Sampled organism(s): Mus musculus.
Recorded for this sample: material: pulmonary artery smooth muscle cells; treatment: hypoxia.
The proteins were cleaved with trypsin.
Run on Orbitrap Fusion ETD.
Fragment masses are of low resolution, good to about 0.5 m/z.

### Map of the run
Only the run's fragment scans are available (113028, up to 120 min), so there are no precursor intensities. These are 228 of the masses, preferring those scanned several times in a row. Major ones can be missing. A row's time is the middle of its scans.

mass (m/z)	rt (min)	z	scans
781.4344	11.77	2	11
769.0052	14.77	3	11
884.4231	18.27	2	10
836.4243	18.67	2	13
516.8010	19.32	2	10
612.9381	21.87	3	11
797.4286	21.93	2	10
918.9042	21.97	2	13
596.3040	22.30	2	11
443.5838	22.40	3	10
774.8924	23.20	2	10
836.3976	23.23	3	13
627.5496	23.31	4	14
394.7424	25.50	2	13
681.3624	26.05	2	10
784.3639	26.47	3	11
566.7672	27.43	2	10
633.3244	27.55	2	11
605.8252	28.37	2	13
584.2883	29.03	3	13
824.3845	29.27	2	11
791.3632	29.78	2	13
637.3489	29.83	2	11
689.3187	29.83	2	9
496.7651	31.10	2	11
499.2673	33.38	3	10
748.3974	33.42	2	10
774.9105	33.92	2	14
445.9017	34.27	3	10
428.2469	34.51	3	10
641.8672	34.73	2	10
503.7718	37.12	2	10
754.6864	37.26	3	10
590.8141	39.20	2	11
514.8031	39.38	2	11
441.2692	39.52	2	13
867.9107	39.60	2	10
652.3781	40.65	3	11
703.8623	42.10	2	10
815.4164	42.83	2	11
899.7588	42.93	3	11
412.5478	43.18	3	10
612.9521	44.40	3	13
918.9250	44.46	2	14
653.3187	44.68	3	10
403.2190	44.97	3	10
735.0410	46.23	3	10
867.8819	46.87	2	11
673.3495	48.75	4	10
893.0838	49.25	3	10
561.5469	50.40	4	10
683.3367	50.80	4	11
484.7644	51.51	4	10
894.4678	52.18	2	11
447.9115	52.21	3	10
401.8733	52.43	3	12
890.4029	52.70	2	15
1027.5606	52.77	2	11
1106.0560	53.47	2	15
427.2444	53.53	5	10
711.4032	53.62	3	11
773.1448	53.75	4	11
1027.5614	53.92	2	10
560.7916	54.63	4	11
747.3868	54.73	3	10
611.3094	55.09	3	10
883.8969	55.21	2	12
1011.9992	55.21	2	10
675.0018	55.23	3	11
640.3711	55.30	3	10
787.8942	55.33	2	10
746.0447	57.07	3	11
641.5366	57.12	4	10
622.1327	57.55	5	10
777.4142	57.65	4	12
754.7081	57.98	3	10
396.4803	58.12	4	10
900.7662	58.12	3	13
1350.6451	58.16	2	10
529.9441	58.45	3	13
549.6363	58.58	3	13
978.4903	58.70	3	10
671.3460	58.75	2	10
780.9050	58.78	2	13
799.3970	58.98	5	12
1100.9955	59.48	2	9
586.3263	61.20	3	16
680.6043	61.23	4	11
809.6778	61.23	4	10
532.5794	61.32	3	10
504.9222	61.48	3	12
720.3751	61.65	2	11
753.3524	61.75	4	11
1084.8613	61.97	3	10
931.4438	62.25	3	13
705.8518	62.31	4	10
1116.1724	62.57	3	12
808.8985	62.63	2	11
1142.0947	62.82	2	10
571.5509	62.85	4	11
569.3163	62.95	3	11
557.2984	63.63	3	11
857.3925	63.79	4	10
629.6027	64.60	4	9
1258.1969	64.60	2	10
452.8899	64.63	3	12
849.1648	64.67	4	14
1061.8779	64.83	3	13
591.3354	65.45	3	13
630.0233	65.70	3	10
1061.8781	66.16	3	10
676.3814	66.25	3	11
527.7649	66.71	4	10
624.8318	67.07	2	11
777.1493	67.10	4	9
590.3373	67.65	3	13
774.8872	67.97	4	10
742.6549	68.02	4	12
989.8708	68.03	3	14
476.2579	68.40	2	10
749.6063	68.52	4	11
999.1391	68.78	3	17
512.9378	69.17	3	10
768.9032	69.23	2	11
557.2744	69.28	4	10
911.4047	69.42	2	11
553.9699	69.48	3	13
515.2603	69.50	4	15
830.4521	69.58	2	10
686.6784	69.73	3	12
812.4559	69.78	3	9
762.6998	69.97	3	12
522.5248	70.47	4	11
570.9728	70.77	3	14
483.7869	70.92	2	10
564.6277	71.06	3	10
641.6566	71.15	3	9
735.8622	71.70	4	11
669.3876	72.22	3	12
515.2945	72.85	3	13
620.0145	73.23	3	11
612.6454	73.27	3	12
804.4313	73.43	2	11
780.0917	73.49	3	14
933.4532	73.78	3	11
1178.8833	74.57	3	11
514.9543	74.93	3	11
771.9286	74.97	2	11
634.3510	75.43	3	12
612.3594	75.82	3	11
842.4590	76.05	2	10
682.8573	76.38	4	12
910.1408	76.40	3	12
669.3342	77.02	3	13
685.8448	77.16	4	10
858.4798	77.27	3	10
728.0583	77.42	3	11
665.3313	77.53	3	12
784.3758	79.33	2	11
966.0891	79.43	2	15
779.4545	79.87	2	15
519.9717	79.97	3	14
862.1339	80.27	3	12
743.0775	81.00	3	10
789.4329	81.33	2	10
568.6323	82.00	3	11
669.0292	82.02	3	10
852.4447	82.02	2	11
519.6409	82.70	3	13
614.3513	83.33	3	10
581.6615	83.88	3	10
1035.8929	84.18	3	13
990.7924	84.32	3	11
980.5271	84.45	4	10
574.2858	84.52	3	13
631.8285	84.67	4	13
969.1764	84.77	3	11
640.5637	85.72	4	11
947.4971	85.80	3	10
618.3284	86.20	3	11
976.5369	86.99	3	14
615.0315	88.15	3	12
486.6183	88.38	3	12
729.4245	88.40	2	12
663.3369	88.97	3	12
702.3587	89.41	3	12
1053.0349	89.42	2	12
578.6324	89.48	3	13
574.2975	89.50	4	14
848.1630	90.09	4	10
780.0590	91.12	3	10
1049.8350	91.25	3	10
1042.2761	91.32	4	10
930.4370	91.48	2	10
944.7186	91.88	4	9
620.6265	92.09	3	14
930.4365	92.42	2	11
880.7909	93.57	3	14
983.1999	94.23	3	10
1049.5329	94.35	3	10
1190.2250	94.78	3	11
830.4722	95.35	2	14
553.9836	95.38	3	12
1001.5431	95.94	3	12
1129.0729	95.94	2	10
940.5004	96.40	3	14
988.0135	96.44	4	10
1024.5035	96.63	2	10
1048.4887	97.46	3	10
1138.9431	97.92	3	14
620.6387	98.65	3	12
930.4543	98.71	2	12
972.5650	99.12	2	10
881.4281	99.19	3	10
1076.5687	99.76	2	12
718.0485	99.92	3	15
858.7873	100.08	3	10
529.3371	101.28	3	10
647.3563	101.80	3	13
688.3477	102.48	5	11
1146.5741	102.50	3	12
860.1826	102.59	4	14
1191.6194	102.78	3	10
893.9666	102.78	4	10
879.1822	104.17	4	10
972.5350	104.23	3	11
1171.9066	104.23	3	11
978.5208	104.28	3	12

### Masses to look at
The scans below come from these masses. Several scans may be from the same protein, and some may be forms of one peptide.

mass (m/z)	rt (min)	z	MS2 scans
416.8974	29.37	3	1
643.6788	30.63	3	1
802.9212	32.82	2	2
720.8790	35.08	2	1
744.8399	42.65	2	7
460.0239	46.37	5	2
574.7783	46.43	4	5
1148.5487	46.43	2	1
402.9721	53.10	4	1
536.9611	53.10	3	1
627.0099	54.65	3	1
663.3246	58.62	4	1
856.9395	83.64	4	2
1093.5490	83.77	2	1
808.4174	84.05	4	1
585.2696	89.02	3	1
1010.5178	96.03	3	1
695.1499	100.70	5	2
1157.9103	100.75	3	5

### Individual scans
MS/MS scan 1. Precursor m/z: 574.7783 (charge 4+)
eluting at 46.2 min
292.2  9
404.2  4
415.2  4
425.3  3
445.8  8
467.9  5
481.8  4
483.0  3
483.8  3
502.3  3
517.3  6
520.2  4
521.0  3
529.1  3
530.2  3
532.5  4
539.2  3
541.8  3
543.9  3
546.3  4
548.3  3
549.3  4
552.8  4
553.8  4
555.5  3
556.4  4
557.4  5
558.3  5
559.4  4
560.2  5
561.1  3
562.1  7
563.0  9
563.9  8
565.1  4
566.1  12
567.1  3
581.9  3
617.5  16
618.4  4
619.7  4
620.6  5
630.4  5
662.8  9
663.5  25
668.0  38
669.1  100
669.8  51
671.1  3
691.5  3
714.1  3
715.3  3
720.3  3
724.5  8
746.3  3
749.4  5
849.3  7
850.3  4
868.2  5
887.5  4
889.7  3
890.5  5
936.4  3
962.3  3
Annotation: 669.1 y17+++ | 668.0 y11++ | 617.5 y10++ | 292.2 b2 | 445.8 y11+++ | 562.1 y4 | 849.3 b7 | 850.3 b7 13C | 415.2 y3 | 962.3 b8 | 720.3 b6
Best hit: YKPESDELTAEKITEFCHR
Match probability: 0.99
From: Protein disulfide-isomerase (P4hb, P09103)

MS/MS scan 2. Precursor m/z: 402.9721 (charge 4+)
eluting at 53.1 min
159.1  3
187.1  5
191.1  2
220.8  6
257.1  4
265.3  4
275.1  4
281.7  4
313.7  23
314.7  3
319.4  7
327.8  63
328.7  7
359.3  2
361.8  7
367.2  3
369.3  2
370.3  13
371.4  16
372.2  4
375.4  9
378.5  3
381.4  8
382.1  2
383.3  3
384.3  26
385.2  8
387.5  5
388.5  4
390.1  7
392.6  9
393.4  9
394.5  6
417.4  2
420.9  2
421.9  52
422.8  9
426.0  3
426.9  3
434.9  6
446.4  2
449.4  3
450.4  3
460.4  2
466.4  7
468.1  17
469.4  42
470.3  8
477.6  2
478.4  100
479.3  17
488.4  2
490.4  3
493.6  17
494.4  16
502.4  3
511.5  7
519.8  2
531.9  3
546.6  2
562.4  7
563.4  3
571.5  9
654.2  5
Annotation: 478.4 y8++ | 327.8 b5++ | 421.9 y7++ | 469.4 y8-H2O++ | 384.3 b6++ | 468.1 b4 | 371.4 y6++ | 571.5 y9++ | 375.4 b6-H2O++ or y9-H2O+++ | 381.4 y9+++ | 159.1 Imm-W
Best hit: GHC[Carbamidomethyl]IWLTPDILKR
Match probability: 0.98
From: A disintegrin and metalloproteinase with thrombospondin motifs 2 (Adamts2, Q8C9W3)

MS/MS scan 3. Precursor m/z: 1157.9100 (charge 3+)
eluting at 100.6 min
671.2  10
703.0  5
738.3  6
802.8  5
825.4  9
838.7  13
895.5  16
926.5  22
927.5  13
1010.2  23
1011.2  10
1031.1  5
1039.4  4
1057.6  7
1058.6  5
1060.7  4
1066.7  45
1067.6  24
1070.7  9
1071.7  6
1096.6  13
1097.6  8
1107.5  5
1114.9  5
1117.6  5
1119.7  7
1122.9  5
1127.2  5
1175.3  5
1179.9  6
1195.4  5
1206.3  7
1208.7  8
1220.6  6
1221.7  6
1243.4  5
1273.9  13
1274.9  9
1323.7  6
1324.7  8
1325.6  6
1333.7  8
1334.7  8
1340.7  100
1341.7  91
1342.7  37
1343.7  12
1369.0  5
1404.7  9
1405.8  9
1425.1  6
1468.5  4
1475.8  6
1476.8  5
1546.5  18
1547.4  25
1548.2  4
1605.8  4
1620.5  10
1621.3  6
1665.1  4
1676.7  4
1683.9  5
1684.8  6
Annotation: 1340.7 y13 | 1341.7 y13 13C | 1066.7 b20++ | 1010.2 b19++ | 926.5 y9 | 1546.5 b30++ | 927.5 y9 13C | 1273.9 b24++ | 1096.6 y11 | 838.7 b16++ | 671.2 y13++ | 825.4 y8 | 1404.7 b13 | 1405.8 b13 13C | 1334.7 b12 13C | 1097.6 y11 13C | 1333.7 b12 | 1057.6 b20-H2O++ | 738.3 y7 | 1684.8 y16 13C | 1475.8 b14 | 1220.6 b11 | 1221.7 b11 13C | 1323.7 y13-NH3 | 703.0 b13++ | 1476.8 b14 13C | 1683.9 y16 | 1107.5 b10 | 1117.6 y22-H2O++
Best hit: DVESDSAKQFLLAAEAIDDIPFGITSNSGVFSK
Match probability: 0.99
From: Protein disulfide-isomerase (P4hb, P09103)

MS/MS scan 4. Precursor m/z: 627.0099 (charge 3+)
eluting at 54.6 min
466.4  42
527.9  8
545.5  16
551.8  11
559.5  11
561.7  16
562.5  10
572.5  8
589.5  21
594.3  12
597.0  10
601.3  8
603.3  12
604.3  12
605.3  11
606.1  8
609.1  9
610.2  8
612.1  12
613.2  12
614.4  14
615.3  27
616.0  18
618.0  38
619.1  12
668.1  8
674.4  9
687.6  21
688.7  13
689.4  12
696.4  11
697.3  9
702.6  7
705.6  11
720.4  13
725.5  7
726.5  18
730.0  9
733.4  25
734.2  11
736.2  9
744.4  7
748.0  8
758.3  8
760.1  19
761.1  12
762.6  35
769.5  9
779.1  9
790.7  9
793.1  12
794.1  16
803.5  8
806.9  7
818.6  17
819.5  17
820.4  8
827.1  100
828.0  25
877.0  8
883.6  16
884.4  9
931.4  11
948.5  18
Annotation: 827.1 y14++ | 466.4 y8++ | 762.6 y13++ | 948.5 b8 | 883.6 y15++ | 931.4 y8 | 674.4 y6 | 668.1 b11++ | 803.5 y7 or b14++
Best hit: ILEFFGLKKEECPAVR
Match probability: 0.99
From: Protein disulfide-isomerase (P4hb, P09103)

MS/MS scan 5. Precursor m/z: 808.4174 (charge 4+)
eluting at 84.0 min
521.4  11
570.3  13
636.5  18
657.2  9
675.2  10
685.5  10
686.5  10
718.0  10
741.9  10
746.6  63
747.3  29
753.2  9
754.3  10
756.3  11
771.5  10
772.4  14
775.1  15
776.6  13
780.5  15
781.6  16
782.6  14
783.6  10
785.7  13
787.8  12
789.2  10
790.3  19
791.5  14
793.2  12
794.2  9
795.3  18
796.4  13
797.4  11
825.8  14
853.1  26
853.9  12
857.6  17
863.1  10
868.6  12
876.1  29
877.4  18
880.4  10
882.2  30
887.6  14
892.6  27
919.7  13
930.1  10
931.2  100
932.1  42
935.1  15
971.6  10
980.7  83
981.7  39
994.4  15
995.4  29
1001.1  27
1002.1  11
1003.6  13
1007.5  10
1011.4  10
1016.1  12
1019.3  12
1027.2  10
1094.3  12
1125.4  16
Annotation: 931.2 y16++ | 980.7 y17++ | 857.6 y15++ | 793.2 y14++ | 1094.3 y19++ | 675.2 b6 | 789.2 b7
Best hit: ETPFLSNPGTNLVFEDEISALQPEVDKLK
Match probability: 0.90
From: 5'-nucleotidase (Nt5e, Q61503)

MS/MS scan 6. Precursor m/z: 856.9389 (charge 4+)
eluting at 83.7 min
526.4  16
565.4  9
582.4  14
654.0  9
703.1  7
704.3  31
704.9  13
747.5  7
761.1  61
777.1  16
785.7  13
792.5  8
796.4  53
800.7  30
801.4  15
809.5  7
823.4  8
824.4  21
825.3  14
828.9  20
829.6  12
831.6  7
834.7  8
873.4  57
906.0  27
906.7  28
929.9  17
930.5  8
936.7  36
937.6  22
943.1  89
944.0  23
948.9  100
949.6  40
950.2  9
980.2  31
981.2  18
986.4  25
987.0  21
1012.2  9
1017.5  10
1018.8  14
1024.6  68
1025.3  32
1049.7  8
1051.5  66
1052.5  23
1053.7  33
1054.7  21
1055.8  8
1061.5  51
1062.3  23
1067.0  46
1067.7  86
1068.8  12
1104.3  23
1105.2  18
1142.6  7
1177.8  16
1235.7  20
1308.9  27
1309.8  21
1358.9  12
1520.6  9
Annotation: 948.9 y23+++ | 1024.6 y25+++ | 1067.0 y26+++ | 936.7 y15++ | 1053.7 y17++ | 980.2 y16++ | 1308.9 y21++ | 906.0 y22+++ | 986.4 y24+++ | 1104.3 y18++ | 1177.8 y19++ | 582.4 b5 | 785.7 y19+++ | 565.4 b5-NH3 or y9++ | 654.0 y16+++ | 792.5 b7-NH3 | 823.4 y13++ | 703.1 y17+++ | 809.5 b7
Best hit: ILQNIQVFDFTFSPEEMKQLDALNKNWR
Match probability: 0.90
From: Aldo-keto reductase family 1 member A1 (Akr1a1, Q9JII6)

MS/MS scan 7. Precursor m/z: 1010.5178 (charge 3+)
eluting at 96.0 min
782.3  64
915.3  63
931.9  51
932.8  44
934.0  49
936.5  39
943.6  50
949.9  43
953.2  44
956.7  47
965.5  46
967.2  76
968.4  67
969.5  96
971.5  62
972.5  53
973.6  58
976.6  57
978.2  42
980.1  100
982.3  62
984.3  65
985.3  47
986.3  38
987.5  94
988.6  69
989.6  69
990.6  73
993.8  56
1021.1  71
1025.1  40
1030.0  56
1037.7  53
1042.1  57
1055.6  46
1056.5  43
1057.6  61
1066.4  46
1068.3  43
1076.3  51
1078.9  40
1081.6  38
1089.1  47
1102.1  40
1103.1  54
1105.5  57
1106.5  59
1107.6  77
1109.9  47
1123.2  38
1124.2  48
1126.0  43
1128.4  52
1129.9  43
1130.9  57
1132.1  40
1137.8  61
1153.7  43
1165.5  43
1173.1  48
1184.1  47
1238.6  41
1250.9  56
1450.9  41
Annotation: 782.3 y6 | 1105.5 y8 | 1250.9 y19++ | 1124.2 b18++ | 1129.9 y17++ | 1450.9 y23++
Best hit: KTLADLQLEYLDLYLMHWPYAFER at M+1
Match probability: 0.50
From: Aldo-keto reductase family 1 member A1 (Akr1a1, Q9JII6), if the peptide is right

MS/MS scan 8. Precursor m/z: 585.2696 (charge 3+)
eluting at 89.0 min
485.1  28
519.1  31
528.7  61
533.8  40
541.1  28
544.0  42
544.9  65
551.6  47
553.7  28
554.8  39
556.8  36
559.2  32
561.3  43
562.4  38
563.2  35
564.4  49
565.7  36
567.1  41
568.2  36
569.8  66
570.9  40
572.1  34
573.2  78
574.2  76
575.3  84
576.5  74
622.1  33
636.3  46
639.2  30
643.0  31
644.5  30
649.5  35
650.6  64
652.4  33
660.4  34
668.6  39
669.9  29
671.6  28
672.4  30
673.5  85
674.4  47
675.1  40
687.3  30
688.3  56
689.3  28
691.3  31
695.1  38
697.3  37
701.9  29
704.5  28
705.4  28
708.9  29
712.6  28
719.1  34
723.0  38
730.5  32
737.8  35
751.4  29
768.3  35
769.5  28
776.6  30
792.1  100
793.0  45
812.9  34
Annotation: -
Best hit: not identified

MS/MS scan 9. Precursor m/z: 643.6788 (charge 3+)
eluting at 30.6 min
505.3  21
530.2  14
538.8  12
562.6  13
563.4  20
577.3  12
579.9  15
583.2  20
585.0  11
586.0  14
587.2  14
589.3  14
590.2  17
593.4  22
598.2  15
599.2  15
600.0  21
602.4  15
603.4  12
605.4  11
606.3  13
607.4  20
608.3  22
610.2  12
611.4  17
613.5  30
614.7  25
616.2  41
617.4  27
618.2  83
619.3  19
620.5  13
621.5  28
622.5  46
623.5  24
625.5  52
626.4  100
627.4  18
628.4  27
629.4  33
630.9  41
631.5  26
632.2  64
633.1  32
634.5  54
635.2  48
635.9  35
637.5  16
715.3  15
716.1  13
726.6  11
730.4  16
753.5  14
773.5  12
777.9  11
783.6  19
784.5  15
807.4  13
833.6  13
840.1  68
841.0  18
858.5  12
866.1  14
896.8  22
Annotation: 840.1 y15++ | 896.8 y16++ | 505.3 y9++ | 783.6 y14++ | 807.4 y7 | 605.4 b5 or b11++
Best hit: HLLIQEADTTSHHLSVK
Match probability: 0.90
From: A disintegrin and metalloproteinase with thrombospondin motifs 2 (Adamts2, Q8C9W3)

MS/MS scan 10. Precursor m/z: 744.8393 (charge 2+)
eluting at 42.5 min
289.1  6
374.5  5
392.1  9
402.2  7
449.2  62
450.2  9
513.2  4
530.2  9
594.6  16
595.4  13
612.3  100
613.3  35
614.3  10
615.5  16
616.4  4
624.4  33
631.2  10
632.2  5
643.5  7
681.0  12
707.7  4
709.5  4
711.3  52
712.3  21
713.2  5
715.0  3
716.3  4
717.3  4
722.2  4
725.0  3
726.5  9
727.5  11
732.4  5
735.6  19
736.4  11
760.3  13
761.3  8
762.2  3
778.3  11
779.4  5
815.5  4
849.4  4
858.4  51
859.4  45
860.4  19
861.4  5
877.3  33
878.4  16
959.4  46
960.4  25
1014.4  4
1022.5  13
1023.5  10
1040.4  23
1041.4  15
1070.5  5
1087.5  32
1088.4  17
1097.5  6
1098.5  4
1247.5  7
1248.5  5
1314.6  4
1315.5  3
Annotation: 711.3 b7-NH3 | 858.4 y8 | 712.3 b7-NH3 13C | 735.6 precursor-H2O++ | 631.2 b6 | 632.2 b6 13C | 1314.6 b13 | 1315.5 b13 13C
Best hit: NWASGDPATSETPR
Match probability: 0.55
Other possibilities: C[Carbamidomethyl]KC[Carbamidomethyl]NGHAARC[Carbamidomethyl]VR (prob. 0.15)
More than one sequence is compatible with the scan.
From: NADH:ubiquinone oxidoreductase subunit A7 (Ndufa7, G3UXZ4), if the peptide is right

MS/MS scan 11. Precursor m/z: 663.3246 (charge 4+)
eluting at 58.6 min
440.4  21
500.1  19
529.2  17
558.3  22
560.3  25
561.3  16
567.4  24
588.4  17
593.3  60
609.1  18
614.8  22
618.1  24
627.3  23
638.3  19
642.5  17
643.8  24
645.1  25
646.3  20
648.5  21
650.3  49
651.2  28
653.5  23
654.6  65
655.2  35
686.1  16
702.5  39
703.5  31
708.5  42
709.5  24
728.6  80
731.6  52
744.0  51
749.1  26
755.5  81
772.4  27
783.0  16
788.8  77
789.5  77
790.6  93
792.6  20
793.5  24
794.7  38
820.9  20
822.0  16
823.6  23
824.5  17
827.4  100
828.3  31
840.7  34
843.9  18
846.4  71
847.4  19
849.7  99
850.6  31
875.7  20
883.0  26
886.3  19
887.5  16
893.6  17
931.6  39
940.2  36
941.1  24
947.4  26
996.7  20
Annotation: 827.4 y22+++ | 789.5 b15++ | 846.4 y23+++ | 731.6 y19+++ | 744.0 y13++ | 708.5 y12++ | 702.5 y18+++ | 794.7 y14++ | 940.2 b18++ | 772.4 y6 | 560.3 y4 | 996.7 b19++ | 529.2 b6-NH3
Best hit: NGDTASPKEYTAGREADDIVNWLK
Match probability: 0.99
From: Protein disulfide-isomerase (P4hb, P09103)

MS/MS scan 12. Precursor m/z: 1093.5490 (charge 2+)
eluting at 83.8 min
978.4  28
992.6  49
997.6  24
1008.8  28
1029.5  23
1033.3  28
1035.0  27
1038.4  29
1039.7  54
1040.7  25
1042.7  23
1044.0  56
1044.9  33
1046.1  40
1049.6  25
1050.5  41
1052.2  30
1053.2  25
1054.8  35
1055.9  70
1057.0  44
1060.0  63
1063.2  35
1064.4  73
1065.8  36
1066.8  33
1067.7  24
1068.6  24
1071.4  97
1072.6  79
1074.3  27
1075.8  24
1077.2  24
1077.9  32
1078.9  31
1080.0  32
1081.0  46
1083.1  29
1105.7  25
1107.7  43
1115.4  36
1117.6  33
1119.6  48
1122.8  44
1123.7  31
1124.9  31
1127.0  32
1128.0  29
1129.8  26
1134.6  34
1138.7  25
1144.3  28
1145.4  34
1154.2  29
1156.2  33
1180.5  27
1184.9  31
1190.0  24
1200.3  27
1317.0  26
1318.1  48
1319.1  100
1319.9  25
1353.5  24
Annotation: 1115.4 y9
Best hit: ILQNIQVFDFTFSPEEMK
Match probability: 0.45
From: Aldo-keto reductase family 1 member A1 (Akr1a1, Q9JII6), if the peptide is right

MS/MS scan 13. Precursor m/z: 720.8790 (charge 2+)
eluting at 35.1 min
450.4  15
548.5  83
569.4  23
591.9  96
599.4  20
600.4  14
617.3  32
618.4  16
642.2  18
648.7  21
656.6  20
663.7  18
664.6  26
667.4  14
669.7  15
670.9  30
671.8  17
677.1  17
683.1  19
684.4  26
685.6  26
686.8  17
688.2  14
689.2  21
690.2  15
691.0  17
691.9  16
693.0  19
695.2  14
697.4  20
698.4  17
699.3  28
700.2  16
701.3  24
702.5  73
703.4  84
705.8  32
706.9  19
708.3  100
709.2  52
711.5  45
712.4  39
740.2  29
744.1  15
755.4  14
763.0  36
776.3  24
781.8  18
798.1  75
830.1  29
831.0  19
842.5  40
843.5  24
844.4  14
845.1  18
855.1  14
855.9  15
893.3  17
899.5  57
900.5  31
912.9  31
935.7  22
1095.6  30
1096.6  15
Annotation: 591.9 y11++ | 548.5 y10++ | 899.5 y8 | 711.5 precursor-H2O++ | 842.5 y7 | 617.3 y5 | 900.5 y8 13C | 1095.6 y10 | 843.5 y7 13C | 599.4 b6 or y5-H2O | 618.4 y5 13C | 450.4 y8++ | 1096.6 y10 13C
Best hit: [Acetyl]-SESPVGPKPTMLR
Match probability: 0.50
From: Tensin-3 (Tns3, Q5SSZ5), if the peptide is right

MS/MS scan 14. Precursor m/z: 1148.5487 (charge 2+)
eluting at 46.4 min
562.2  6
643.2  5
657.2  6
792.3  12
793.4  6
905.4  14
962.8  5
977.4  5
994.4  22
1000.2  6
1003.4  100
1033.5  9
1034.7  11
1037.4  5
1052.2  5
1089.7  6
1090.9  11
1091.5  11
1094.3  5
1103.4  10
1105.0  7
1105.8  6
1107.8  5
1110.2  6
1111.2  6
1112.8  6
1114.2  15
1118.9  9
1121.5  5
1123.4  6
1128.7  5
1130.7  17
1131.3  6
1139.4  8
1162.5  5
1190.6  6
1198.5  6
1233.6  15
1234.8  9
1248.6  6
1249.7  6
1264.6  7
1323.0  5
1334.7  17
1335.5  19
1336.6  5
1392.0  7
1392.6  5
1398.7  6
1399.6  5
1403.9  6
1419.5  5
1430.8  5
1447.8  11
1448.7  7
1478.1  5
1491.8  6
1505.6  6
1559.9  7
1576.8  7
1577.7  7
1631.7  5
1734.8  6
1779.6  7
Annotation: 1003.4 y17++ | 1334.7 y11 | 1233.6 y10 | 905.4 y7 | 792.3 y6 | 1447.8 y12 | 1234.8 y10 13C | 1033.5 y8 | 1448.7 y12 13C | 1559.9 y13-NH3 | 1576.8 y13 | 793.4 y6 13C | 562.2 y4 | 1734.8 b15 | 1162.5 y9 | 1430.8 y12-NH3
Best hit: YKPESDELTAEKITEFCHR
Match probability: 0.99
From: Protein disulfide-isomerase (P4hb, P09103)

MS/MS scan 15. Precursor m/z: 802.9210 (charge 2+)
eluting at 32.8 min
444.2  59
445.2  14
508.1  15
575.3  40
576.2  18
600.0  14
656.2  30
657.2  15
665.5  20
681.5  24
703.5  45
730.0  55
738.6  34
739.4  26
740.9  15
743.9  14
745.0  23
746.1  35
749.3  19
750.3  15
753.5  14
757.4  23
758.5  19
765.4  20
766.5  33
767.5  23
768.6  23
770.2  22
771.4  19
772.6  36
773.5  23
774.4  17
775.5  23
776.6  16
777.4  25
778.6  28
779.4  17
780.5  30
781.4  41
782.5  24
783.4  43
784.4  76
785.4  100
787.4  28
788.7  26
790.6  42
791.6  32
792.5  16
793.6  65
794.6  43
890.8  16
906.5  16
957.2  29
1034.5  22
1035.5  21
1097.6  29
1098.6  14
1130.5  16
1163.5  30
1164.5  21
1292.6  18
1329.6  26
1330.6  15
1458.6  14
Annotation: 730.0 b12++ | 703.5 y11++ | 1163.5 y9 | 1097.6 b9 | 1329.6 b11 | 681.5 b6-H2O | 775.5 y6-H2O | 1034.5 y8 | 1164.5 y9 13C | 1292.6 y10 | 906.5 y7 | 508.1 y4 | 1330.6 b11 13C | 1098.6 b9 13C | 1458.6 b12 | 600.0 b10++
Best hit: AKLEEQLRETMEK
Match probability: 0.99
From: GrpE protein homolog 1, mitochondrial (Grpel1, Q99LP6)

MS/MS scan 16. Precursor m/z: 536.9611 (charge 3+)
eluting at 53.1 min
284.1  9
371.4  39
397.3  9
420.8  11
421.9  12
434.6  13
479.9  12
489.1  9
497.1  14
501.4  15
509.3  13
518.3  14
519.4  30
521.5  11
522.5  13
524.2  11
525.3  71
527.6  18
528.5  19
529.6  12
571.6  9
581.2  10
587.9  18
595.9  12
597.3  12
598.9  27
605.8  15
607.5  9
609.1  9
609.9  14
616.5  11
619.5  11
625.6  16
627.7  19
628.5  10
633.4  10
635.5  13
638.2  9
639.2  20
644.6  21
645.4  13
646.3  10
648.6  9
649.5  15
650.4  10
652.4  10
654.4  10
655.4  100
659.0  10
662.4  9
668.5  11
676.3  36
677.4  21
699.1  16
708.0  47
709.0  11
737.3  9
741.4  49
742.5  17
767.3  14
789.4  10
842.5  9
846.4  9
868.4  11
The same neutral mass as scan 2, in a different charge state and at about the same time. The peaks in common include scan 2's y6++, y7++ and y9++.
Annotation: 741.4 y6 | 708.0 y11++ | 371.4 y6++ | 742.5 y6 13C | 767.3 b6 | 421.9 y7++ | 597.3 b10++ | 868.4 b7 | 571.6 y9++ | 842.5 y7
Best hit: GHC[Carbamidomethyl]IWLTPDILKR
Match probability: 0.99
From: A disintegrin and metalloproteinase with thrombospondin motifs 2 (Adamts2, Q8C9W3)

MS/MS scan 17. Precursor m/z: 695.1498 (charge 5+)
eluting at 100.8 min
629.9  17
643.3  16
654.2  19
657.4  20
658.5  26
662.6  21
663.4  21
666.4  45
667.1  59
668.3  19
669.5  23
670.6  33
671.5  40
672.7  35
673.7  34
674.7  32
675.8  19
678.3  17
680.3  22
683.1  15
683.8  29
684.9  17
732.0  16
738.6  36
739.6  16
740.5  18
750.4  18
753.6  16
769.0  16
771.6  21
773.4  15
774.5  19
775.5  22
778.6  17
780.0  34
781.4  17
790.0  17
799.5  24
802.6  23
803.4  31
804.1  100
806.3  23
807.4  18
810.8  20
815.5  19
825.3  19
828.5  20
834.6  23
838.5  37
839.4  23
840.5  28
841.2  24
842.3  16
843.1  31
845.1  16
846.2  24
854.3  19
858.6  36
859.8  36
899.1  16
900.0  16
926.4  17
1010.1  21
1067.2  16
The same neutral mass as scan 3, in a different charge state and at about the same time. Recurring here: that scan's b16++, b19++, y8 and y9.
Annotation: 838.5 b16++ | 738.6 y7 or b14++ | 1010.1 b19++ | 825.3 y8 | 926.4 y9 | 899.1 y17++
Best hit: DVESDSAKQFLLAAEAIDDIPFGITSNSGVFSK
Match probability: 0.90
From: Protein disulfide-isomerase (P4hb, P09103)

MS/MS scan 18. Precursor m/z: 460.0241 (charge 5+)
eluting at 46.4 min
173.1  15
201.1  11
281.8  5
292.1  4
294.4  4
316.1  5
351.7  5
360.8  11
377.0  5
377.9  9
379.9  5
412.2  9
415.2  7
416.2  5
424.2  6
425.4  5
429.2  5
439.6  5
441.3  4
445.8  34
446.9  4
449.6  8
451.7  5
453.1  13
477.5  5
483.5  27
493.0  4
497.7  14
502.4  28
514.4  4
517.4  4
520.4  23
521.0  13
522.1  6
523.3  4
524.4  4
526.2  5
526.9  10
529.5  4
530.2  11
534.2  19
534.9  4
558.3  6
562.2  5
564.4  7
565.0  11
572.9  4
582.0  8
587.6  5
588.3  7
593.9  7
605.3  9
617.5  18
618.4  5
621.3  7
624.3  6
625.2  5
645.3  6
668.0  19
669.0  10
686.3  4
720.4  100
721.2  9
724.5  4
The same neutral mass as scan 1, in a different charge state and at about the same time. Recurring here: scan 1's b2, b6, y3, y4, y10++, y11++ and y11+++.
Annotation: 720.4 b6 | 445.8 y11+++ | 502.4 b13+++ | 483.5 y12+++ | 668.0 y11++ | 617.5 y10++ | 453.1 y7++ | 360.8 b6++ | 412.2 y10+++ | 721.2 b6 13C | 605.3 b5 | 415.2 y3 | 562.2 y4 | 292.1 b2
Best hit: YKPESDELTAEKITEFCHR
Match probability: 0.99
From: Protein disulfide-isomerase (P4hb, P09103)

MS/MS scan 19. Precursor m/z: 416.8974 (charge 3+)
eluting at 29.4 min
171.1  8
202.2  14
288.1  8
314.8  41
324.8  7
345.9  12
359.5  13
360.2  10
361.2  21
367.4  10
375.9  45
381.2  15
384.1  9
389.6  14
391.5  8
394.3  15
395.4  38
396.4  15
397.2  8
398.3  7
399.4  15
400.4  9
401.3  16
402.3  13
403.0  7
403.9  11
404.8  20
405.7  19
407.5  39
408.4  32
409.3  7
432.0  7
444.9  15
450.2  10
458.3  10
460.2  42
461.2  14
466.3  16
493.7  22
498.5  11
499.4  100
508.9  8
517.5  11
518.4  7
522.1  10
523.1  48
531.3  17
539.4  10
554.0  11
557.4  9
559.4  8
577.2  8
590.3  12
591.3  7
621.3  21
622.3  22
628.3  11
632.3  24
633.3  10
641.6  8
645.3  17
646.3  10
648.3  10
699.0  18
Annotation: 460.2 y4 | 314.8 y6++ | 395.4 b7++ | 361.2 y3 | 621.3 b5 | 531.3 y5 | 444.9 b8++ | 461.2 y4 13C | 628.3 y6 | 458.3 b4 | 559.4 y10++
Best hit: MKVVYPAVEGR
Match probability: 0.99
From: 5'-nucleotidase (Nt5e, Q61503)

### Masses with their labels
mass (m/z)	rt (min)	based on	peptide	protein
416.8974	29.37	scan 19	MKVVYPAVEGR	Nt5e
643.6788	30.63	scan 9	HLLIQEADTTSHHLSVK	Adamts2
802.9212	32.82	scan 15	AKLEEQLRETMEK	Grpel1
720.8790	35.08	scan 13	[Acetyl]-SESPVGPKPTMLR (uncertain)	Tns3, if the peptide is right
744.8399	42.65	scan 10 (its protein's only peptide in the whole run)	NWASGDPATSETPR (uncertain)	Ndufa7, if the peptide is right (rests on one peptide)
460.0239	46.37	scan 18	YKPESDELTAEKITEFCHR	P4hb
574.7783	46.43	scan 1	YKPESDELTAEKITEFCHR	P4hb
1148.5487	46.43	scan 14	YKPESDELTAEKITEFCHR	P4hb
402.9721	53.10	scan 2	GHC[Carbamidomethyl]IWLTPDILKR	Adamts2
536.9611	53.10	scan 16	GHC[Carbamidomethyl]IWLTPDILKR	Adamts2
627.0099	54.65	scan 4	ILEFFGLKKEECPAVR	P4hb
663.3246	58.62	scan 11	NGDTASPKEYTAGREADDIVNWLK	P4hb
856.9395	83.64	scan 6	ILQNIQVFDFTFSPEEMKQLDALNKNWR	Akr1a1
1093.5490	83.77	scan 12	ILQNIQVFDFTFSPEEMK (only a guess)	Akr1a1, if the peptide is right
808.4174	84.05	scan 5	ETPFLSNPGTNLVFEDEISALQPEVDKLK	Nt5e
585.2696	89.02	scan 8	no label	-
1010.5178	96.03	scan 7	KTLADLQLEYLDLYLMHWPYAFER at M+1 (uncertain)	Akr1a1, if the peptide is right
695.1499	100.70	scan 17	DVESDSAKQFLLAAEAIDDIPFGITSNSGVFSK	P4hb
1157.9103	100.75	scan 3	DVESDSAKQFLLAAEAIDDIPFGITSNSGVFSK	P4hb

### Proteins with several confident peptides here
- Scans 1, 3, 4, 11, 14, 17 and 18: 4 peptides of Protein disulfide-isomerase (P4hb, P09103). These scans cover residues 109-132, 165-197, 303-318 and 329-347 of its 509 residues.
- Scans 2, 9 and 16: 2 peptides of A disintegrin and metalloproteinase with thrombospondin motifs 2 (Adamts2, Q8C9W3). These scans cover residues 549-561 and 751-767 of its 1213 residues.
- Scans 5 and 19: 2 peptides of 5'-nucleotidase (Nt5e, Q61503). These scans cover residues 182-210 and 537-547 of its 576 residues.